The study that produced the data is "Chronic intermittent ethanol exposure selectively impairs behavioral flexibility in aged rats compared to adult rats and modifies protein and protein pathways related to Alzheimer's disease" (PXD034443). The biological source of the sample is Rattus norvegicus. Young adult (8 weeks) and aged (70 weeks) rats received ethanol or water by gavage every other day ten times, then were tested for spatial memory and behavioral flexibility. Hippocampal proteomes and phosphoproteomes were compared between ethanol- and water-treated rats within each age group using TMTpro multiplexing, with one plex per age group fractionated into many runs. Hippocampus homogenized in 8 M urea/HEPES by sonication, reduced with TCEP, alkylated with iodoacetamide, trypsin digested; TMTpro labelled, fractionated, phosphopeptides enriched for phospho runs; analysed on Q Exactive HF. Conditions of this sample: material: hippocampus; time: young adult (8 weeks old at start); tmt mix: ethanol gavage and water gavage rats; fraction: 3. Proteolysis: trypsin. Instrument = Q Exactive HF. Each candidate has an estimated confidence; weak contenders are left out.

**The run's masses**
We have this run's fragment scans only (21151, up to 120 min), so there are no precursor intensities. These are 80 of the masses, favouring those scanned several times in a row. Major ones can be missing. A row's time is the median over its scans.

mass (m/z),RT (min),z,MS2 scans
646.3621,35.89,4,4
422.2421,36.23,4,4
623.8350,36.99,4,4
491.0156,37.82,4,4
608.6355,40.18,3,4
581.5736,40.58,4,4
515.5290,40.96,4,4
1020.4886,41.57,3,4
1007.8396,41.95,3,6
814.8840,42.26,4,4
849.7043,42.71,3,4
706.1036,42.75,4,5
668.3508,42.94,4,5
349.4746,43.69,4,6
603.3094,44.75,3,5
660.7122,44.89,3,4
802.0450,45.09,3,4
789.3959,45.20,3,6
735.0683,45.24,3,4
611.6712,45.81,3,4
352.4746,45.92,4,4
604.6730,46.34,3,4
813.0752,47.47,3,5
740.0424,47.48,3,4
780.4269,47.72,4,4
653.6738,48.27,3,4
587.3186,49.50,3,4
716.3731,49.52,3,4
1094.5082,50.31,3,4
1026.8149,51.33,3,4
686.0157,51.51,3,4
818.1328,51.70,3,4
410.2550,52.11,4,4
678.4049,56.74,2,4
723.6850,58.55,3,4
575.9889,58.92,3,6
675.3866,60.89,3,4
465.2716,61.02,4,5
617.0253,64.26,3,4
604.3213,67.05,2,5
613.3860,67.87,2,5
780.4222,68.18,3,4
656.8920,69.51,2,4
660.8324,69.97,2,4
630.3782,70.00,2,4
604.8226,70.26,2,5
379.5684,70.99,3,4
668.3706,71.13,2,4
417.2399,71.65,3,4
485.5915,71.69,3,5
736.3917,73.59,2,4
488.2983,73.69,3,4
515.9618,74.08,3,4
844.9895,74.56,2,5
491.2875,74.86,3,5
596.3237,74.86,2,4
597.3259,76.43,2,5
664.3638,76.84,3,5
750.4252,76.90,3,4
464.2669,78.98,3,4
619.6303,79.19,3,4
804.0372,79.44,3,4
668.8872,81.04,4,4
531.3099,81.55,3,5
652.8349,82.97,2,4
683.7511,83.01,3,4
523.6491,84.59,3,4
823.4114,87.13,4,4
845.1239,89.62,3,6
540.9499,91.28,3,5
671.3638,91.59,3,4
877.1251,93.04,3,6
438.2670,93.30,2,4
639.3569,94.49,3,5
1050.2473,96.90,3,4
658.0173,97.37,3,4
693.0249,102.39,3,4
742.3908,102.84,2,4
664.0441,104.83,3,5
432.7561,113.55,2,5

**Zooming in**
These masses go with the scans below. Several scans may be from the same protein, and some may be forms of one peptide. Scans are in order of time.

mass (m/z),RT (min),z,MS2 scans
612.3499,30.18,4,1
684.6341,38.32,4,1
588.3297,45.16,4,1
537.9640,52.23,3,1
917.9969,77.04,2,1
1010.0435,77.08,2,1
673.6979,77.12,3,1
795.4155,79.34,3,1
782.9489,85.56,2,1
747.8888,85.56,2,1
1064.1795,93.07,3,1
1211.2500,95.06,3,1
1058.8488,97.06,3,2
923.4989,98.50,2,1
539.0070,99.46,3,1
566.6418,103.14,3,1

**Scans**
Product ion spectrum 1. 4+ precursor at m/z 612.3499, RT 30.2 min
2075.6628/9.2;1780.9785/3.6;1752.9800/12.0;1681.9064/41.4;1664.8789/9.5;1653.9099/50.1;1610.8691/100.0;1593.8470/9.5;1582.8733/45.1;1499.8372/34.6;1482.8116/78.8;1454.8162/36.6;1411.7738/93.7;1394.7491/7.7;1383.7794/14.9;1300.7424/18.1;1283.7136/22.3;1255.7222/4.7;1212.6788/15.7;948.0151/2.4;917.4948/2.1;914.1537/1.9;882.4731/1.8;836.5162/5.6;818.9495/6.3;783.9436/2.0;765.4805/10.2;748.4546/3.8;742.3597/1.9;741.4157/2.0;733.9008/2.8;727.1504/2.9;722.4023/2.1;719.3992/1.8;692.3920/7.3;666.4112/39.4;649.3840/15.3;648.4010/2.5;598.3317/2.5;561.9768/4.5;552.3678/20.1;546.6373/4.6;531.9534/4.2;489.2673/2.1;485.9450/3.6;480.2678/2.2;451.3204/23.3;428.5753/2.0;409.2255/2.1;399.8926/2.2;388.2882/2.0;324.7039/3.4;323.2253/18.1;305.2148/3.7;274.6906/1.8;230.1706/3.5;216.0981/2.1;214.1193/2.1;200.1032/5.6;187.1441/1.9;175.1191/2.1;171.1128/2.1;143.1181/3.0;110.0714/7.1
Candidate peptides: {"(tmtpro)-RRPGGPTGEAQAQAVNTK(tmtpro)": "99%"}
From: LLGL scribble cell polarity complex component 2 (Llgl2, A0A8I5Y153)
Fragment annotation:
451.3204	y1
552.3678	y2
666.4112	y3
765.4805	y4
836.5162	y5
1212.6788	b9
1283.7136	b10
428.5753	b10+++
1411.7738	b11
1482.8116	b12
1610.8691	b13
1681.9064	b14
1780.9785	b15
948.0151	b16++
648.4010	y3-H2O
649.3840	y3-NH3
324.7039	y3-H2O++
748.4546	y4-NH3
598.3317	b9-NH3++
1394.7491	b11-NH3
1593.8470	b13-NH3
1664.8789	b14-NH3
882.4731	b15-NH3++
1255.7222	a10
1383.7794	a11
1454.8162	a12
1582.8733	a13
1653.9099	a14
1752.9800	a15
143.1181	int. AV-CO
171.1128	int. AV
200.1032	int. AQ
214.1193	int. VN
216.0981	int. NT
305.2148	cleaved tag

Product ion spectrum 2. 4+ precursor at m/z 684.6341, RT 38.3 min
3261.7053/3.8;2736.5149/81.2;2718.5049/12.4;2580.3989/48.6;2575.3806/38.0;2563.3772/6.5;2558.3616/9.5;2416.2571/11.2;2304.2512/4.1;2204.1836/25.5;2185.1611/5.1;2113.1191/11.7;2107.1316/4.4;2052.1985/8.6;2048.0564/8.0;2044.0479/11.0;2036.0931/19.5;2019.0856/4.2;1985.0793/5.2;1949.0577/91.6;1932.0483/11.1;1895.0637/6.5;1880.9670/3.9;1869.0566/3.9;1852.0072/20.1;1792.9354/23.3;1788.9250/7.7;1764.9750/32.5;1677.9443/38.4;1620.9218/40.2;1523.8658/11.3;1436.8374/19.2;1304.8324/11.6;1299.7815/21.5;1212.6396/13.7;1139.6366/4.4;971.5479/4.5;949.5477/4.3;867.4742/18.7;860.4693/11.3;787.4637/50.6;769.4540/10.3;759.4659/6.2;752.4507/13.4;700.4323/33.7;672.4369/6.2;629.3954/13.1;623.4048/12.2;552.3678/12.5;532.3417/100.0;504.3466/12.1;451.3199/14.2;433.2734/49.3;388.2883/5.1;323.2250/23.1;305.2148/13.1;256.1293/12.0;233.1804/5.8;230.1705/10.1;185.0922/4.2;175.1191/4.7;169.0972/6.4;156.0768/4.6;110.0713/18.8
Candidate peptides: {"(tmtpro)-QVPASPSSGPSHK(tmtpro)DEATK(tmtpro)": "99%"}
From: Tyrosine-protein kinase (Q2PYT3)
Fragment annotation:
451.3199	y1
552.3678	y2
623.4048	y3
752.4507	y4
867.4742	y5
1299.7815	y6
1436.8374	y7
1523.8658	y8
1620.9218	y9
1677.9443	y10
1764.9750	y11
1852.0072	y12
1949.0577	y13
2036.0931	y14
2107.1316	y15
2204.1836	y16
433.2734	b1
532.3417	b2
629.3954	b3
700.4323	b4
787.4637	b5
971.5479	b7
1869.0566	b13
2113.1191	b15
1932.0483	y13-NH3
769.4540	b5-H2O
504.3466	a2
672.4369	a4
759.4659	a5
169.0972	int. PA
185.0922	int. SP
256.1293	int. PAS
110.0713	imm. H
305.2148	cleaved tag

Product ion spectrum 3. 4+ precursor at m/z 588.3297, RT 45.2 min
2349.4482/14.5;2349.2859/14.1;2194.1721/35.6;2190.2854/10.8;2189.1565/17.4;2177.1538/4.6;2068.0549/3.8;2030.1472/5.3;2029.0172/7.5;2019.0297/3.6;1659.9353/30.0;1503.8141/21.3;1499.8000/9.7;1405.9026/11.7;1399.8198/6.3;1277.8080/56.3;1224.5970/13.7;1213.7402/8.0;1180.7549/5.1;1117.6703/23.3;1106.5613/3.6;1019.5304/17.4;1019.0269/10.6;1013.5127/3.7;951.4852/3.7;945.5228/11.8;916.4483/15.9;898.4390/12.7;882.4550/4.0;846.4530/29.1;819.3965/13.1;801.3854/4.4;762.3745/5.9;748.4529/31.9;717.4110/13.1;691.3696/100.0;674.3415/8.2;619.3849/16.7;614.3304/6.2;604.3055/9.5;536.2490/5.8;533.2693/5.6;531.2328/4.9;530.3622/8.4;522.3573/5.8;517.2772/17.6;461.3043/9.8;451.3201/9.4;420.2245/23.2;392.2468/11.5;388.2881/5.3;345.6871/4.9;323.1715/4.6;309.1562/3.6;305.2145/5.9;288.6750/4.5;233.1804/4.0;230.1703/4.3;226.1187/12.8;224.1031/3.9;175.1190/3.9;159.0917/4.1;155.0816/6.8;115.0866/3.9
Candidate peptides: {"(tmtpro)-RDDPYWSENK(tmtpro)K(tmtpro)": "99%"}
From: SAFB-like transcription modulator (Sltm, A0A0G2K904)
Fragment annotation:
451.3201	y1
1213.7402	y5
1399.8198	y6
1659.9353	y8
288.6750	b2++
691.3696	b3
951.4852	b5
1224.5970	b7
674.3415	b3-NH3
159.0917	imm. W
305.2145	cleaved tag

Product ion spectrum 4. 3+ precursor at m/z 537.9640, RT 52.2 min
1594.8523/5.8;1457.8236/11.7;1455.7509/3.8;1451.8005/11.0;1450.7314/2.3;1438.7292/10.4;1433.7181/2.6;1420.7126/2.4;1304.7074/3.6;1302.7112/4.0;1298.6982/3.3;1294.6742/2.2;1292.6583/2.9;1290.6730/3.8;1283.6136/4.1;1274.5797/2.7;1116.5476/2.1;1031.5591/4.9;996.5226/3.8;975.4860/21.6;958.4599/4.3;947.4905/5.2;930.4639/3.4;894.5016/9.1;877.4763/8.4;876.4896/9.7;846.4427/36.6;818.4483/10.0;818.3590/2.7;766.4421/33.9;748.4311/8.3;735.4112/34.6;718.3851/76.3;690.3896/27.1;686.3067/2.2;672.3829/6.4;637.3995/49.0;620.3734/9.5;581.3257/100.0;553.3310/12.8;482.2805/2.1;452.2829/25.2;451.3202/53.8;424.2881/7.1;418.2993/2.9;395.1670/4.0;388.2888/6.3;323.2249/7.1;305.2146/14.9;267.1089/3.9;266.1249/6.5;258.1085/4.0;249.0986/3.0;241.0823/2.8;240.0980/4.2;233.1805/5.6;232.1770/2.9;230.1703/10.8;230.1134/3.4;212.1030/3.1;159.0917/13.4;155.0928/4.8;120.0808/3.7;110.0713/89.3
Candidate peptides: {"(tmtpro)-FEHQEWK(tmtpro)": "99%"}
From: Signal recognition particle subunit SRP68 (Srp68, A0A8I6G2B2)
Fragment annotation:
451.3202	y1
637.3995	y2
766.4421	y3
894.5016	y4
1031.5591	y5
452.2829	b1
581.3257	b2
718.3851	b3
846.4427	b4
975.4860	b5
620.3734	y2-NH3
748.4311	y3-H2O
876.4896	y4-H2O
877.4763	y4-NH3
958.4599	b5-NH3
424.2881	a1
553.3310	a2
690.3896	a3
818.4483	a4
947.4905	a5
230.1134	int. QE-CO
240.0980	int. QE-H2O
249.0986	int. EH-H2O
258.1085	int. QE
266.1249	int. HQ
267.1089	int. EH
395.1670	int. EHQ
110.0713	imm. H
120.0808	imm. F
159.0917	imm. W
305.2146	cleaved tag

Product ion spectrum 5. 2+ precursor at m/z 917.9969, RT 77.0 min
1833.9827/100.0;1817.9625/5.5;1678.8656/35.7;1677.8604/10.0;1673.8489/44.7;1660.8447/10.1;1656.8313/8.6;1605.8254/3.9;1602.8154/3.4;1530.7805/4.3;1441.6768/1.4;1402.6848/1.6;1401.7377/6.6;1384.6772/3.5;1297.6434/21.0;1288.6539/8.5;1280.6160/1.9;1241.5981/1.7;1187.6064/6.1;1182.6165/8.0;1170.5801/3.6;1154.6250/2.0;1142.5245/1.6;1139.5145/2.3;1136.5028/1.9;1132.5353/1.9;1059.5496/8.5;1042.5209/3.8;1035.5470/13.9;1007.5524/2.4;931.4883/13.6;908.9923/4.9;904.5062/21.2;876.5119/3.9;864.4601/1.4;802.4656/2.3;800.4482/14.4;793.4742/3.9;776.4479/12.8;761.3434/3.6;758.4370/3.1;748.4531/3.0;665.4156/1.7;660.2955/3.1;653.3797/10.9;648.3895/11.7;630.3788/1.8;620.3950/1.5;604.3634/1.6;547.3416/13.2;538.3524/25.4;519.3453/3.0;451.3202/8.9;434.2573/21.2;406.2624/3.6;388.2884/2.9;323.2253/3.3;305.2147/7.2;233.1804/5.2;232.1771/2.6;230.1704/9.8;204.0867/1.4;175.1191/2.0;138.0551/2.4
Candidate peptides: {"(tmtpro)-ELTQQMFDSK(tmtpro)": "99%"}
From: Tubulin beta-2A chain (Tubb2a, P85108) (or a close relative)
Fragment annotation:
451.3202	y1
538.3524	y2
653.3797	y3
800.4482	y4
931.4883	y5
1059.5496	y6
1187.6064	y7
1288.6539	y8
1401.7377	y9
434.2573	b1
547.3416	b2
648.3895	b3
776.4479	b4
904.5062	b5
1035.5470	b6
1182.6165	b7
1297.6434	b8
1384.6772	b9
1042.5209	y6-NH3
1170.5801	y7-NH3
630.3788	b3-H2O
758.4370	b4-H2O
1280.6160	b8-NH3
406.2624	a1
519.3453	a2
620.3950	a3
748.4531	a4
876.5119	a5
1007.5524	a6
1154.6250	a7
908.9923	precursor-H2O++
305.2147	cleaved tag

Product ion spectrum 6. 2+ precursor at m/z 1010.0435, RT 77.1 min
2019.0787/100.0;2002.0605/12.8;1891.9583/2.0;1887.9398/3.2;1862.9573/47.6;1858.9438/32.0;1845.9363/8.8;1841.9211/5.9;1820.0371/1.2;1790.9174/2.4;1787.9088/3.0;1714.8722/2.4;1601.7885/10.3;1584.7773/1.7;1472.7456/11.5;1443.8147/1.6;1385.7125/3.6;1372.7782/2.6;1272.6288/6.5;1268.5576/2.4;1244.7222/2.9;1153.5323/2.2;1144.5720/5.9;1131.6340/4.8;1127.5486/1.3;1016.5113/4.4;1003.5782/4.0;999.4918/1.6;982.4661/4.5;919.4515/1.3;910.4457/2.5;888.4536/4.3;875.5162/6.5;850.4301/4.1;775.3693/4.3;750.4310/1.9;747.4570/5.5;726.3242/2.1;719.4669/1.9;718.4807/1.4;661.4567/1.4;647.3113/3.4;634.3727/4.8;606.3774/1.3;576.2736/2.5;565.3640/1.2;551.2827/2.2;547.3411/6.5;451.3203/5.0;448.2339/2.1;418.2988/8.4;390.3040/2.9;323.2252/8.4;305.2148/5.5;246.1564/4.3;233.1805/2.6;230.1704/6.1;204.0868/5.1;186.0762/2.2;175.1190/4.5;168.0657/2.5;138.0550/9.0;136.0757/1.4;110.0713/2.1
Candidate peptides: {"(tmtpro)-LESLQQQLQASNEAR": "99%"}
From: Nuclear mitotic apparatus protein 1 (Numa1, F1LW91)
Fragment annotation:
175.1190	y1
246.1564	y2
576.2736	y5
647.3113	y6
775.3693	y7
888.4536	y8
1016.5113	y9
1144.5720	y10
1272.6288	y11
1385.7125	y12
1472.7456	y13
1601.7885	y14
418.2988	b1
547.3411	b2
634.3727	b3
747.4570	b4
875.5162	b5
1003.5782	b6
1131.6340	b7
1244.7222	b8
1372.7782	b9
1443.8147	b10
999.4918	y9-NH3
1127.5486	y10-NH3
390.3040	a1
606.3774	a3
719.4669	a4
2019.0787	precursor
305.2148	cleaved tag

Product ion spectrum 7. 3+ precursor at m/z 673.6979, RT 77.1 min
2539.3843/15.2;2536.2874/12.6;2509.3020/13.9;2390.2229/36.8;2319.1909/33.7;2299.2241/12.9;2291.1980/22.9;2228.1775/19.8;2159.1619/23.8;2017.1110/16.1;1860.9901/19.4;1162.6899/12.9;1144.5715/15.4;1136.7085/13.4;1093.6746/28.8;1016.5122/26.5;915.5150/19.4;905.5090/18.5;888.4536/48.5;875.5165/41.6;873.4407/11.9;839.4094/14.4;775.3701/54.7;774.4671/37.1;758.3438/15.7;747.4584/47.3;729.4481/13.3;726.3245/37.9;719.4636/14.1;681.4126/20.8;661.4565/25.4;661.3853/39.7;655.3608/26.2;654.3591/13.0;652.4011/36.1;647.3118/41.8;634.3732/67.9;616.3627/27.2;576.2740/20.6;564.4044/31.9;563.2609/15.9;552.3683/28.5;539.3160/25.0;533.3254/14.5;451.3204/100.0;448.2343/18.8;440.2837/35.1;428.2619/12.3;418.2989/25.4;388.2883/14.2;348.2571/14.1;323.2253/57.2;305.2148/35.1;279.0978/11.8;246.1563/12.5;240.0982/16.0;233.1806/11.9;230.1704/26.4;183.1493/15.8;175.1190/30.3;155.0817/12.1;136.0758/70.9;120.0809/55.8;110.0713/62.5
The same neutral mass as scan 6, at another charge and at about the same time. Recurring here: scan 6's y1, y2, y5, y6, y7, y8, y9 and y10.
Candidate peptides: {"(tmtpro)-LESLQQQLQASNEAR": "99%"}
From: Nuclear mitotic apparatus protein 1 (Numa1, F1LW91)
Fragment annotation:
175.1190	y1
246.1563	y2
576.2740	y5
647.3118	y6
775.3701	y7
888.4536	y8
1016.5122	y9
1144.5715	y10
418.2989	b1
634.3732	b3
747.4584	b4
875.5165	b5
758.3438	y7-NH3
616.3627	b3-H2O
729.4481	b4-H2O
719.4636	a4
305.2148	cleaved tag

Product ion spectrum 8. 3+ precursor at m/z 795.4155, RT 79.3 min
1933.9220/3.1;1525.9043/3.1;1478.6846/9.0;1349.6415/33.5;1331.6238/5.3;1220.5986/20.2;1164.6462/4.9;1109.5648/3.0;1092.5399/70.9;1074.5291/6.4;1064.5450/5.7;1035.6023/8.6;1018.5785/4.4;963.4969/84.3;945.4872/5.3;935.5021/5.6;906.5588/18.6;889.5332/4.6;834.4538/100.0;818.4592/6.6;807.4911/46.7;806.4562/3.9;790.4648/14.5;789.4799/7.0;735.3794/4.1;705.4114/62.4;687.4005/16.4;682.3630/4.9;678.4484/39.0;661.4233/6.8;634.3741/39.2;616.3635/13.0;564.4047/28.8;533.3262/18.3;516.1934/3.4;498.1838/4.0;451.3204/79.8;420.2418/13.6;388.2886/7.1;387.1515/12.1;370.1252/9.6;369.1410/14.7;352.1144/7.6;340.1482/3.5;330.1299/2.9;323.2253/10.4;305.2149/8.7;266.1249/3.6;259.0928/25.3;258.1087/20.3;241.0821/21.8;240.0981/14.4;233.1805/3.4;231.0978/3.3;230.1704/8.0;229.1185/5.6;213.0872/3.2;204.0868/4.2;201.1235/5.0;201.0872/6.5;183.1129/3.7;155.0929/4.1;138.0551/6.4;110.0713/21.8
Candidate peptides: {"(tmtpro)-DITAEEEQEEVENLK(tmtpro)": "99%"}
From: pantothenate kinase (Pank1, A0A8I5ZUU2)
Fragment annotation:
451.3204	y1
564.4047	y2
678.4484	y3
807.4911	y4
906.5588	y5
1035.6023	y6
1164.6462	y7
420.2418	b1
533.3262	b2
634.3741	b3
705.4114	b4
834.4538	b5
963.4969	b6
1092.5399	b7
1220.5986	b8
1349.6415	b9
1478.6846	b10
1933.9220	b14
661.4233	y3-NH3
789.4799	y4-H2O
790.4648	y4-NH3
889.5332	y5-NH3
1018.5785	y6-NH3
616.3635	b3-H2O
687.4005	b4-H2O
945.4872	b6-H2O
1074.5291	b7-H2O
1331.6238	b9-H2O
806.4562	a5
935.5021	a6
1064.5450	a7
201.0872	int. AE
201.1235	int. EV-CO
229.1185	int. EV
231.0978	int. EE-CO
240.0981	int. EQ-H2O
241.0821	int. EE-H2O
258.1087	int. EQ
259.0928	int. EE
330.1299	int. AEE
369.1410	int. EEQ-H2O
387.1515	int. EEQ
516.1934	int. EEEQ
305.2149	cleaved tag

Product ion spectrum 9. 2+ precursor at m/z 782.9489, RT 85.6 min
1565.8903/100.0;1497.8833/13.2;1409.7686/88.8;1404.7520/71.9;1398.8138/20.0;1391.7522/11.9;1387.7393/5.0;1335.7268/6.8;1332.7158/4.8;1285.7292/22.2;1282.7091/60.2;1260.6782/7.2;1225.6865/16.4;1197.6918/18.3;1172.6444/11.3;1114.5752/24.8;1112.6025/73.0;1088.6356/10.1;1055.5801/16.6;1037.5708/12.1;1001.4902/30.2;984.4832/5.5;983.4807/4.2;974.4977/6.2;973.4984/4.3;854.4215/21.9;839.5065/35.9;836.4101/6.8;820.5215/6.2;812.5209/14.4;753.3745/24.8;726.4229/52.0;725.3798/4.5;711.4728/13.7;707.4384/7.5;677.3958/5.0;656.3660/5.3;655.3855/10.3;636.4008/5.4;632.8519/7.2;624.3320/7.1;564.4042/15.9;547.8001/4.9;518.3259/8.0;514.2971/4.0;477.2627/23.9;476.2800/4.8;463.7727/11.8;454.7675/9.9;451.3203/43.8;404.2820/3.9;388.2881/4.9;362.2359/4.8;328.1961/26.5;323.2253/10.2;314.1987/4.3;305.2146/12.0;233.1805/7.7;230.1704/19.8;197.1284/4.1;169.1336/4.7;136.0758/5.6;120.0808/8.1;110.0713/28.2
Candidate peptides: {"(tmtpro)-GDFETFIK(tmtpro)": "99%"}
From: ATP-binding cassette sub-family F member 3 (Abcf3, Q66H39)
Fragment annotation:
451.3203	y1
564.4042	y2
711.4728	y3
812.5209	y4
1088.6356	y6
362.2359	b1
477.2627	b2
624.3320	b3
753.3745	b4
854.4215	b5
1001.4902	b6
1114.5752	b7
836.4101	b5-H2O
983.4807	b6-H2O
725.3798	a4
973.4984	a6
120.0808	imm. F
305.2146	cleaved tag

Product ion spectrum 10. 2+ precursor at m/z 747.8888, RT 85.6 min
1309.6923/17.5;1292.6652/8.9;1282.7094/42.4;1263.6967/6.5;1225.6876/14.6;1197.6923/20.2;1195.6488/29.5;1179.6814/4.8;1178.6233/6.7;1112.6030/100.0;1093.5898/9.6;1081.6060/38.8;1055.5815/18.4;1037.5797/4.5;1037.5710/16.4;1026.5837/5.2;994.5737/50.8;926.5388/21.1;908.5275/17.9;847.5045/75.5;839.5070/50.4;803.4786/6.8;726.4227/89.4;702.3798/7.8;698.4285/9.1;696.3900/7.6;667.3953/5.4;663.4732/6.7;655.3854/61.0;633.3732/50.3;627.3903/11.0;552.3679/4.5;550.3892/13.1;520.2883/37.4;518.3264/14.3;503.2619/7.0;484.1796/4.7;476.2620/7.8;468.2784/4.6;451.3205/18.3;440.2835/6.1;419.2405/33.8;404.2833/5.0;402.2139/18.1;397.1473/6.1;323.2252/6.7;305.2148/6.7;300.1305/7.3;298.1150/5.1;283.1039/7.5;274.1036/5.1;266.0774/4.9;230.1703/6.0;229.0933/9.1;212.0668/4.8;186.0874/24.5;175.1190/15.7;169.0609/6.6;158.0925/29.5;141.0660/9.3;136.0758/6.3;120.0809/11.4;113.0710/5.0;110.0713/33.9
Candidate peptides: {"NANNSFTIITPFR": "99%"}
From: Diacylglycerol kinase (Dgkh, D3ZSZ6)
Fragment annotation:
175.1190	y1
419.2405	y3
520.2883	y4
633.3732	y5
847.5045	y7
994.5737	y8
1081.6060	y9
1195.6488	y10
1309.6923	y11
186.0874	b2
300.1305	b3
402.2139	y3-NH3
503.2619	y4-NH3
1178.6233	y10-NH3
1292.6652	y11-NH3
169.0609	b2-NH3
283.1039	b3-NH3
397.1473	b4-NH3
484.1796	b5-NH3
158.0925	a2
229.0933	int. NN
120.0809	imm. F

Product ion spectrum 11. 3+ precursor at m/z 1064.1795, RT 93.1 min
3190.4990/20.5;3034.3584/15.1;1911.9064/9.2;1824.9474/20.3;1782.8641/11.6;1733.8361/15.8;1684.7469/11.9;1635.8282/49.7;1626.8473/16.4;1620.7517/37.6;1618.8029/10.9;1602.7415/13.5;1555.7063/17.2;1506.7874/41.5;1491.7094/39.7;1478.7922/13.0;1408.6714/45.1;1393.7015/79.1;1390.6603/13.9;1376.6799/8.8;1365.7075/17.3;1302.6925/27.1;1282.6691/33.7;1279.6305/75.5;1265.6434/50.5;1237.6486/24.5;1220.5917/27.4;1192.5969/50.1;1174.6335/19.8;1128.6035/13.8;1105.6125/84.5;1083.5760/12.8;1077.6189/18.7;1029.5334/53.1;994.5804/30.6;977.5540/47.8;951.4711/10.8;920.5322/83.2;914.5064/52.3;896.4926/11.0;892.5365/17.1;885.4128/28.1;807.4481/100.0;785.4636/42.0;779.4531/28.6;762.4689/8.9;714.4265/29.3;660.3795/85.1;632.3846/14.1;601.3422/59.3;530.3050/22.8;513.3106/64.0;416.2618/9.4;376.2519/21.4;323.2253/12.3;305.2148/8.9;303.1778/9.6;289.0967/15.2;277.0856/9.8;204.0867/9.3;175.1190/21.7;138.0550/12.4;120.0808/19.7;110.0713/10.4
Candidate peptides: {"(tmtpro)-AHFFLGQC(cam)QLEM(ox)ESYDEAIANLQR": "99%"}
From: E3 ubiquitin-protein ligase CHIP (Stub1, A6HD62)
Fragment annotation:
175.1190	y1
303.1778	y2
416.2618	y3
530.3050	y4
601.3422	y5
714.4265	y6
785.4636	y7
914.5064	y8
1029.5334	y9
1192.5969	y10
1279.6305	y11
1408.6714	y12
1555.7063	y13
1684.7469	y14
376.2519	b1
513.3106	b2
660.3795	b3
807.4481	b4
920.5322	b5
977.5540	b6
1105.6125	b7
1265.6434	b8
1393.7015	b9
1506.7874	b10
1635.8282	b11
1782.8641	b12
1911.9064	b13
896.4926	y8-H2O
1390.6603	y12-H2O
1491.7094	y13-CH4SO
1620.7517	y14-CH4SO
1733.8361	y15-CH4SO
1376.6799	b9-NH3
1618.8029	b11-NH3
632.3846	a3
779.4531	a4
892.5365	a5
1077.6189	a7
1237.6486	a8
1365.7075	a9
1478.7922	a10
277.0856	int. EM(ox)
289.0967	int. QC(cam)
110.0713	imm. H
120.0808	imm. F
305.2148	cleaved tag

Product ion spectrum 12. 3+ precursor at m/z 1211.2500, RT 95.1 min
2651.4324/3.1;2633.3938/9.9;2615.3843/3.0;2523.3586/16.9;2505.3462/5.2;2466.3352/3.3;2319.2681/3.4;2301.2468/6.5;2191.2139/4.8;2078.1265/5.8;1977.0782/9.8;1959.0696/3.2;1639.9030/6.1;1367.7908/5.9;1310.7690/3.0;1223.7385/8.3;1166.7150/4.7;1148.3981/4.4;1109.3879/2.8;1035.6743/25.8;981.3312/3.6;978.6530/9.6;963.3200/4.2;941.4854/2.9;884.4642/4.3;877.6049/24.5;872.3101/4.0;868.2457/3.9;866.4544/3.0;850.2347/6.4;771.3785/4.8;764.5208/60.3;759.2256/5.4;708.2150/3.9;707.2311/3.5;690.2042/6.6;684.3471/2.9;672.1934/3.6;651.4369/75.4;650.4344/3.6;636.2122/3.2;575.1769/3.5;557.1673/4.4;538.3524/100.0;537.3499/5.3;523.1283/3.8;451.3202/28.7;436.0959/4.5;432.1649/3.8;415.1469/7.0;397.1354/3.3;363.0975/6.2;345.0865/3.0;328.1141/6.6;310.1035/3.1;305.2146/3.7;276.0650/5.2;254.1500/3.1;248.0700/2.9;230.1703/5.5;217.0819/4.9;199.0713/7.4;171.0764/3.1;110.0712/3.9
Candidate peptides: {"ESESC(cam)DC(cam)LQGFQLTHSLGGGTGSGMGTLLISK(tmtpro)": "99%"}
From: Tubulin beta-2A chain (Tubb2a, P85108) (or a close relative)
Fragment annotation:
451.3202	y1
538.3524	y2
651.4369	y3
764.5208	y4
877.6049	y5
978.6530	y6
1035.6743	y7
1166.7150	y8
1223.7385	y9
1310.7690	y10
1367.7908	y11
1639.9030	y15
1977.0782	y18
2078.1265	y19
2191.2139	y20
2319.2681	y21
2466.3352	y22
2523.3586	y23
2651.4324	y24
217.0819	b2
708.2150	b6
868.2457	b7
981.3312	b8
1109.3879	b9
1959.0696	y18-H2O
2301.2468	y21-H2O
2505.3462	y23-H2O
2633.3938	y24-H2O
199.0713	b2-H2O
328.1141	b3-H2O
415.1469	b4-H2O
575.1769	b5-H2O
690.2042	b6-H2O
850.2347	b7-H2O
963.3200	b8-H2O
1148.3981	b10-H2O
248.0700	int. SC(cam)
276.0650	int. C(cam)D
345.0865	int. SC(cam)D-H2O
363.0975	int. SC(cam)D
436.0959	int. C(cam)DC(cam)
523.1283	int. SC(cam)DC(cam)
110.0712	imm. H
305.2146	cleaved tag

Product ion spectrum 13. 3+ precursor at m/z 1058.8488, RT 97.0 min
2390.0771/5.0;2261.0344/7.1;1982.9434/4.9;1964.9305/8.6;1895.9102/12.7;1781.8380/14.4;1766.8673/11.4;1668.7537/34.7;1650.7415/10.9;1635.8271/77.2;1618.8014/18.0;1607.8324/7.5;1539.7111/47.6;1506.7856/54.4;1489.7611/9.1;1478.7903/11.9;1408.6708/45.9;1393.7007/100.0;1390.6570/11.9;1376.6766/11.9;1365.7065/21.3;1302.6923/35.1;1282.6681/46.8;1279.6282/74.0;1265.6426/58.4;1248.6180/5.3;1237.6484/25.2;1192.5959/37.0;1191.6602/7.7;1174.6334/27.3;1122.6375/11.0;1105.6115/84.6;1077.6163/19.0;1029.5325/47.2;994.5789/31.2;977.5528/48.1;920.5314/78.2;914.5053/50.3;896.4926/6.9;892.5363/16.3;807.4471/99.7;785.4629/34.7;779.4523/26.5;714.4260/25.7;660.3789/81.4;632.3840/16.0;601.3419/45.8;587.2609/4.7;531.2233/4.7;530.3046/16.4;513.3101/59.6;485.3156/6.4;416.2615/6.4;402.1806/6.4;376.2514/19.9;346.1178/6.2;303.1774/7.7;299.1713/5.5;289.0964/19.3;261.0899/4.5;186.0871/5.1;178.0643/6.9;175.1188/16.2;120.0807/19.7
Against scan 11, the neutral mass is about 15.99 Da lighter. The peaks in common include that scan's y5, y6, y7, y8, y9, y10, y11 and y12. Moved by the same mass: that scan's b12 to 1766.8673, b13 to 1895.9102, y13 to 1539.7111, y14 to 1668.7537.
Candidate peptides: {"(tmtpro)-AHFFLGQC(cam)QLEMESYDEAIANLQR": "99%"}
From: E3 ubiquitin-protein ligase CHIP (Stub1, A6HD62)
Fragment annotation:
175.1188	y1
303.1774	y2
416.2615	y3
530.3046	y4
601.3419	y5
714.4260	y6
785.4629	y7
914.5053	y8
1029.5325	y9
1192.5959	y10
1279.6282	y11
1408.6708	y12
1539.7111	y13
1668.7537	y14
1781.8380	y15
376.2514	b1
513.3101	b2
660.3789	b3
807.4471	b4
920.5314	b5
977.5528	b6
1105.6115	b7
1265.6426	b8
1393.7007	b9
1506.7856	b10
1635.8271	b11
1766.8673	b12
1895.9102	b13
1982.9434	b14
2261.0344	b16
2390.0771	b17
896.4926	y8-H2O
1390.6570	y12-H2O
1650.7415	y14-H2O
1248.6180	b8-NH3
1376.6766	b9-NH3
1489.7611	b10-NH3
1618.8014	b11-NH3
1964.9305	b14-H2O
485.3156	a2
632.3840	a3
779.4523	a4
892.5363	a5
1077.6163	a7
1237.6484	a8
1365.7065	a9
1478.7903	a10
1607.8324	a11
186.0871	int. GQ
261.0899	int. EM
289.0964	int. QC(cam)
299.1713	int. LGQ
346.1178	int. GQC(cam)
402.1806	int. C(cam)QL
531.2233	int. C(cam)QLE
120.0807	imm. F

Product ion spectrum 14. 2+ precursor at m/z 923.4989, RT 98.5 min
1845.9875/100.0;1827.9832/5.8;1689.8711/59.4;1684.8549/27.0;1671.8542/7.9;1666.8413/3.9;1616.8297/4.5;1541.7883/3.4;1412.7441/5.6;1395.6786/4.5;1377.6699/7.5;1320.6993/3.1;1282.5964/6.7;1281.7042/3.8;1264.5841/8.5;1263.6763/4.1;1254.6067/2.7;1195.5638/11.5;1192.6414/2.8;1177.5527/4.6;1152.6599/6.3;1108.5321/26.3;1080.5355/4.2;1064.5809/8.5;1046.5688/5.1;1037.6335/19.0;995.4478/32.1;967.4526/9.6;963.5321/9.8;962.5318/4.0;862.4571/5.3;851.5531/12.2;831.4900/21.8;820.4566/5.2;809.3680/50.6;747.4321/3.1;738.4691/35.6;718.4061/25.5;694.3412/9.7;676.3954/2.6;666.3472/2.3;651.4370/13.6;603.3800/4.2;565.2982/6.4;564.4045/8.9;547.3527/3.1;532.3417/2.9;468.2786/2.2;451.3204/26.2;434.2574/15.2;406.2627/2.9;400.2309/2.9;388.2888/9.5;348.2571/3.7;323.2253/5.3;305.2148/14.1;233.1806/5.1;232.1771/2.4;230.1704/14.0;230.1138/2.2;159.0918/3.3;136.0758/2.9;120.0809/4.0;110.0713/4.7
Candidate peptides: {"(tmtpro)-EMEDWISSLK(tmtpro)": "99%"}
From: Diacylglycerol kinase (Dgkh, D3ZSZ6)
Fragment annotation:
451.3204	y1
564.4045	y2
651.4370	y3
738.4691	y4
851.5531	y5
1037.6335	y6
1152.6599	y7
1281.7042	y8
1412.7441	y9
434.2574	b1
565.2982	b2
694.3412	b3
809.3680	b4
995.4478	b5
1108.5321	b6
1195.5638	b7
1282.5964	b8
1395.6786	b9
1177.5527	b7-H2O
1264.5841	b8-H2O
1377.6699	b9-H2O
406.2627	a1
666.3472	a3
967.4526	a5
1080.5355	a6
1254.6067	a8
1845.9875	precursor
159.0918	imm. W
305.2148	cleaved tag

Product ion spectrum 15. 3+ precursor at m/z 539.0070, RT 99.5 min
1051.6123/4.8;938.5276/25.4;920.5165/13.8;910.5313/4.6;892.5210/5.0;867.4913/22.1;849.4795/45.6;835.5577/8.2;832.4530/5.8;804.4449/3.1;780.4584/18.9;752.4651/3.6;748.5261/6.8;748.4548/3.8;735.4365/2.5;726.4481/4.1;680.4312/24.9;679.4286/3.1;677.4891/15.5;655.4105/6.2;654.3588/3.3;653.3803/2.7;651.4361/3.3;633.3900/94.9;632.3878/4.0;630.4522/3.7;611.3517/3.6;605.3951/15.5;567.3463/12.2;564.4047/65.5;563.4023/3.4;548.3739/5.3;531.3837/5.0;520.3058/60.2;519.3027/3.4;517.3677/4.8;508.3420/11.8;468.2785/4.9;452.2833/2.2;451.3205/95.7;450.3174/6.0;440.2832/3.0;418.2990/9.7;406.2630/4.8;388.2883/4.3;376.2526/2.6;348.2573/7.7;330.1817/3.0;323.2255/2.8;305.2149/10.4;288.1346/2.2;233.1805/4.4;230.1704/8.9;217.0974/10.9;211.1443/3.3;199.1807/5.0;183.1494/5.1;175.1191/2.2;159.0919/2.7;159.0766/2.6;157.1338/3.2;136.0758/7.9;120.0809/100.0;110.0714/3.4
Candidate peptides: {"(tmtpro)-TNLFSALIK(tmtpro)": "99%"}
From: Tyrosine-protein kinase (Q2PYT3)
Fragment annotation:
451.3205	y1
564.4047	y2
677.4891	y3
748.5261	y4
835.5577	y5
406.2630	b1
520.3058	b2
633.3900	b3
780.4584	b4
867.4913	b5
938.5276	b6
1051.6123	b7
849.4795	b5-H2O
920.5165	b6-H2O
605.3951	a3
752.4651	a4
910.5313	a6
159.0766	int. SA
120.0809	imm. F
305.2149	cleaved tag

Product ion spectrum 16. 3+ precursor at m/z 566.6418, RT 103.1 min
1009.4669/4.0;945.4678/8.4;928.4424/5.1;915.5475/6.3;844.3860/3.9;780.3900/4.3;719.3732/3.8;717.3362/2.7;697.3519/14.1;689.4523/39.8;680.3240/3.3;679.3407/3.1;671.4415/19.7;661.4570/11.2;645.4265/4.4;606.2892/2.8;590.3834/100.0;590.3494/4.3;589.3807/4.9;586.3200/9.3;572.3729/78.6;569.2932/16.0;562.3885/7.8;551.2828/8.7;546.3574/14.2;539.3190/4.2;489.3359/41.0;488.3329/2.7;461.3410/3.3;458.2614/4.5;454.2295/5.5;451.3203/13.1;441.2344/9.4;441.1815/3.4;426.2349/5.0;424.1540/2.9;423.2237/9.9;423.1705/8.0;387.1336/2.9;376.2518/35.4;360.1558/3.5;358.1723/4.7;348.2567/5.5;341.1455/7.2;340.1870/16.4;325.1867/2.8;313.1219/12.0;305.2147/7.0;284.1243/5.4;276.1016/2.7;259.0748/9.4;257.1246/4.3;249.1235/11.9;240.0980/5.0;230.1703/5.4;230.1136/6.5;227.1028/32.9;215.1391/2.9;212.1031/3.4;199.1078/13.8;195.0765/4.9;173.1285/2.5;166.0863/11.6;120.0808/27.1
Candidate peptides: {"(tmtpro)-ALTVPELTQQM(ox)F": "99%"}
From: Tubulin beta-2A chain (Tubb2a, P85108) (or a close relative)
Fragment annotation:
166.0863	y1
313.1219	y2
441.1815	y3
1009.4669	y8
376.2518	b1
489.3359	b2
590.3834	b3
689.4523	b4
915.5475	b6
249.1235	y2-CH4SO
423.1705	y3-H2O
424.1540	y3-NH3
606.2892	y5-CH4SO
719.3732	y6-CH4SO
945.4678	y8-CH4SO
572.3729	b3-H2O
671.4415	b4-H2O
348.2567	a1
461.3410	a2
562.3885	a3
661.4570	a4
199.1078	int. PE-CO
212.1031	int. TQ-H2O
215.1391	int. LT
227.1028	int. PE
230.1136	int. TQ
257.1246	int. QQ
276.1016	int. QM(ox)
340.1870	int. PEL
358.1723	int. TQQ
441.2344	int. PELT
569.2932	int. PELTQ
697.3519	int. PELTQQ
120.0808	imm. F
305.2147	cleaved tag

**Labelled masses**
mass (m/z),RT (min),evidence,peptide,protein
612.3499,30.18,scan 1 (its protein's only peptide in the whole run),(tmtpro)-RRPGGPTGEAQAQAVNTK(tmtpro),Llgl2 (rests on one peptide)
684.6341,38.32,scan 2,(tmtpro)-QVPASPSSGPSHK(tmtpro)DEATK(tmtpro),Tyrosine-protein kinase (Q2PYT3)
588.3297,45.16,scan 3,(tmtpro)-RDDPYWSENK(tmtpro)K(tmtpro),Sltm
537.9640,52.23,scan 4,(tmtpro)-FEHQEWK(tmtpro),Srp68
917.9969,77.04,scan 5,(tmtpro)-ELTQQMFDSK(tmtpro),Tubb2a (or a close relative)
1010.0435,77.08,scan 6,(tmtpro)-LESLQQQLQASNEAR,Numa1
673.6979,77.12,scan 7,(tmtpro)-LESLQQQLQASNEAR,Numa1
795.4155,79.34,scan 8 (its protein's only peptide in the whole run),(tmtpro)-DITAEEEQEEVENLK(tmtpro),Pank1 (rests on one peptide)
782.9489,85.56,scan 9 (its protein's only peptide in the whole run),(tmtpro)-GDFETFIK(tmtpro),Abcf3 (rests on one peptide)
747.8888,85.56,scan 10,NANNSFTIITPFR,Dgkh
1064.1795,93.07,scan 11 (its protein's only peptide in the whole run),(tmtpro)-AHFFLGQC(cam)QLEM(ox)ESYDEAIANLQR,Stub1 (rests on one peptide)
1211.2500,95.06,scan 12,ESESC(cam)DC(cam)LQGFQLTHSLGGGTGSGMGTLLISK(tmtpro),Tubb2a (or a close relative)
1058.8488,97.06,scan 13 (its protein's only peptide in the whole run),(tmtpro)-AHFFLGQC(cam)QLEMESYDEAIANLQR,Stub1 (rests on one peptide)
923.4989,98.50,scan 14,(tmtpro)-EMEDWISSLK(tmtpro),Dgkh
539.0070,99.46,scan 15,(tmtpro)-TNLFSALIK(tmtpro),Tyrosine-protein kinase (Q2PYT3)
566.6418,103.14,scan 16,(tmtpro)-ALTVPELTQQM(ox)F,Tubb2a (or a close relative)

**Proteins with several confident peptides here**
- Scans 2 and 15: 2 peptides of Tyrosine-protein kinase (Q2PYT3). These scans cover residues 617-625 and 839-856 of its 1144 residues.
- Scans 5, 12 and 16: 3 peptides of Tubulin beta-2A chain (Tubb2a, P85108). These scans cover residues 123-154 and 283-297 of its 445 residues. Each could also come from a close relative.
- Scans 10 and 14: 2 peptides of Diacylglycerol kinase (Dgkh, D3ZSZ6). These scans cover residues 313-325 and 336-345 of its 1404 residues.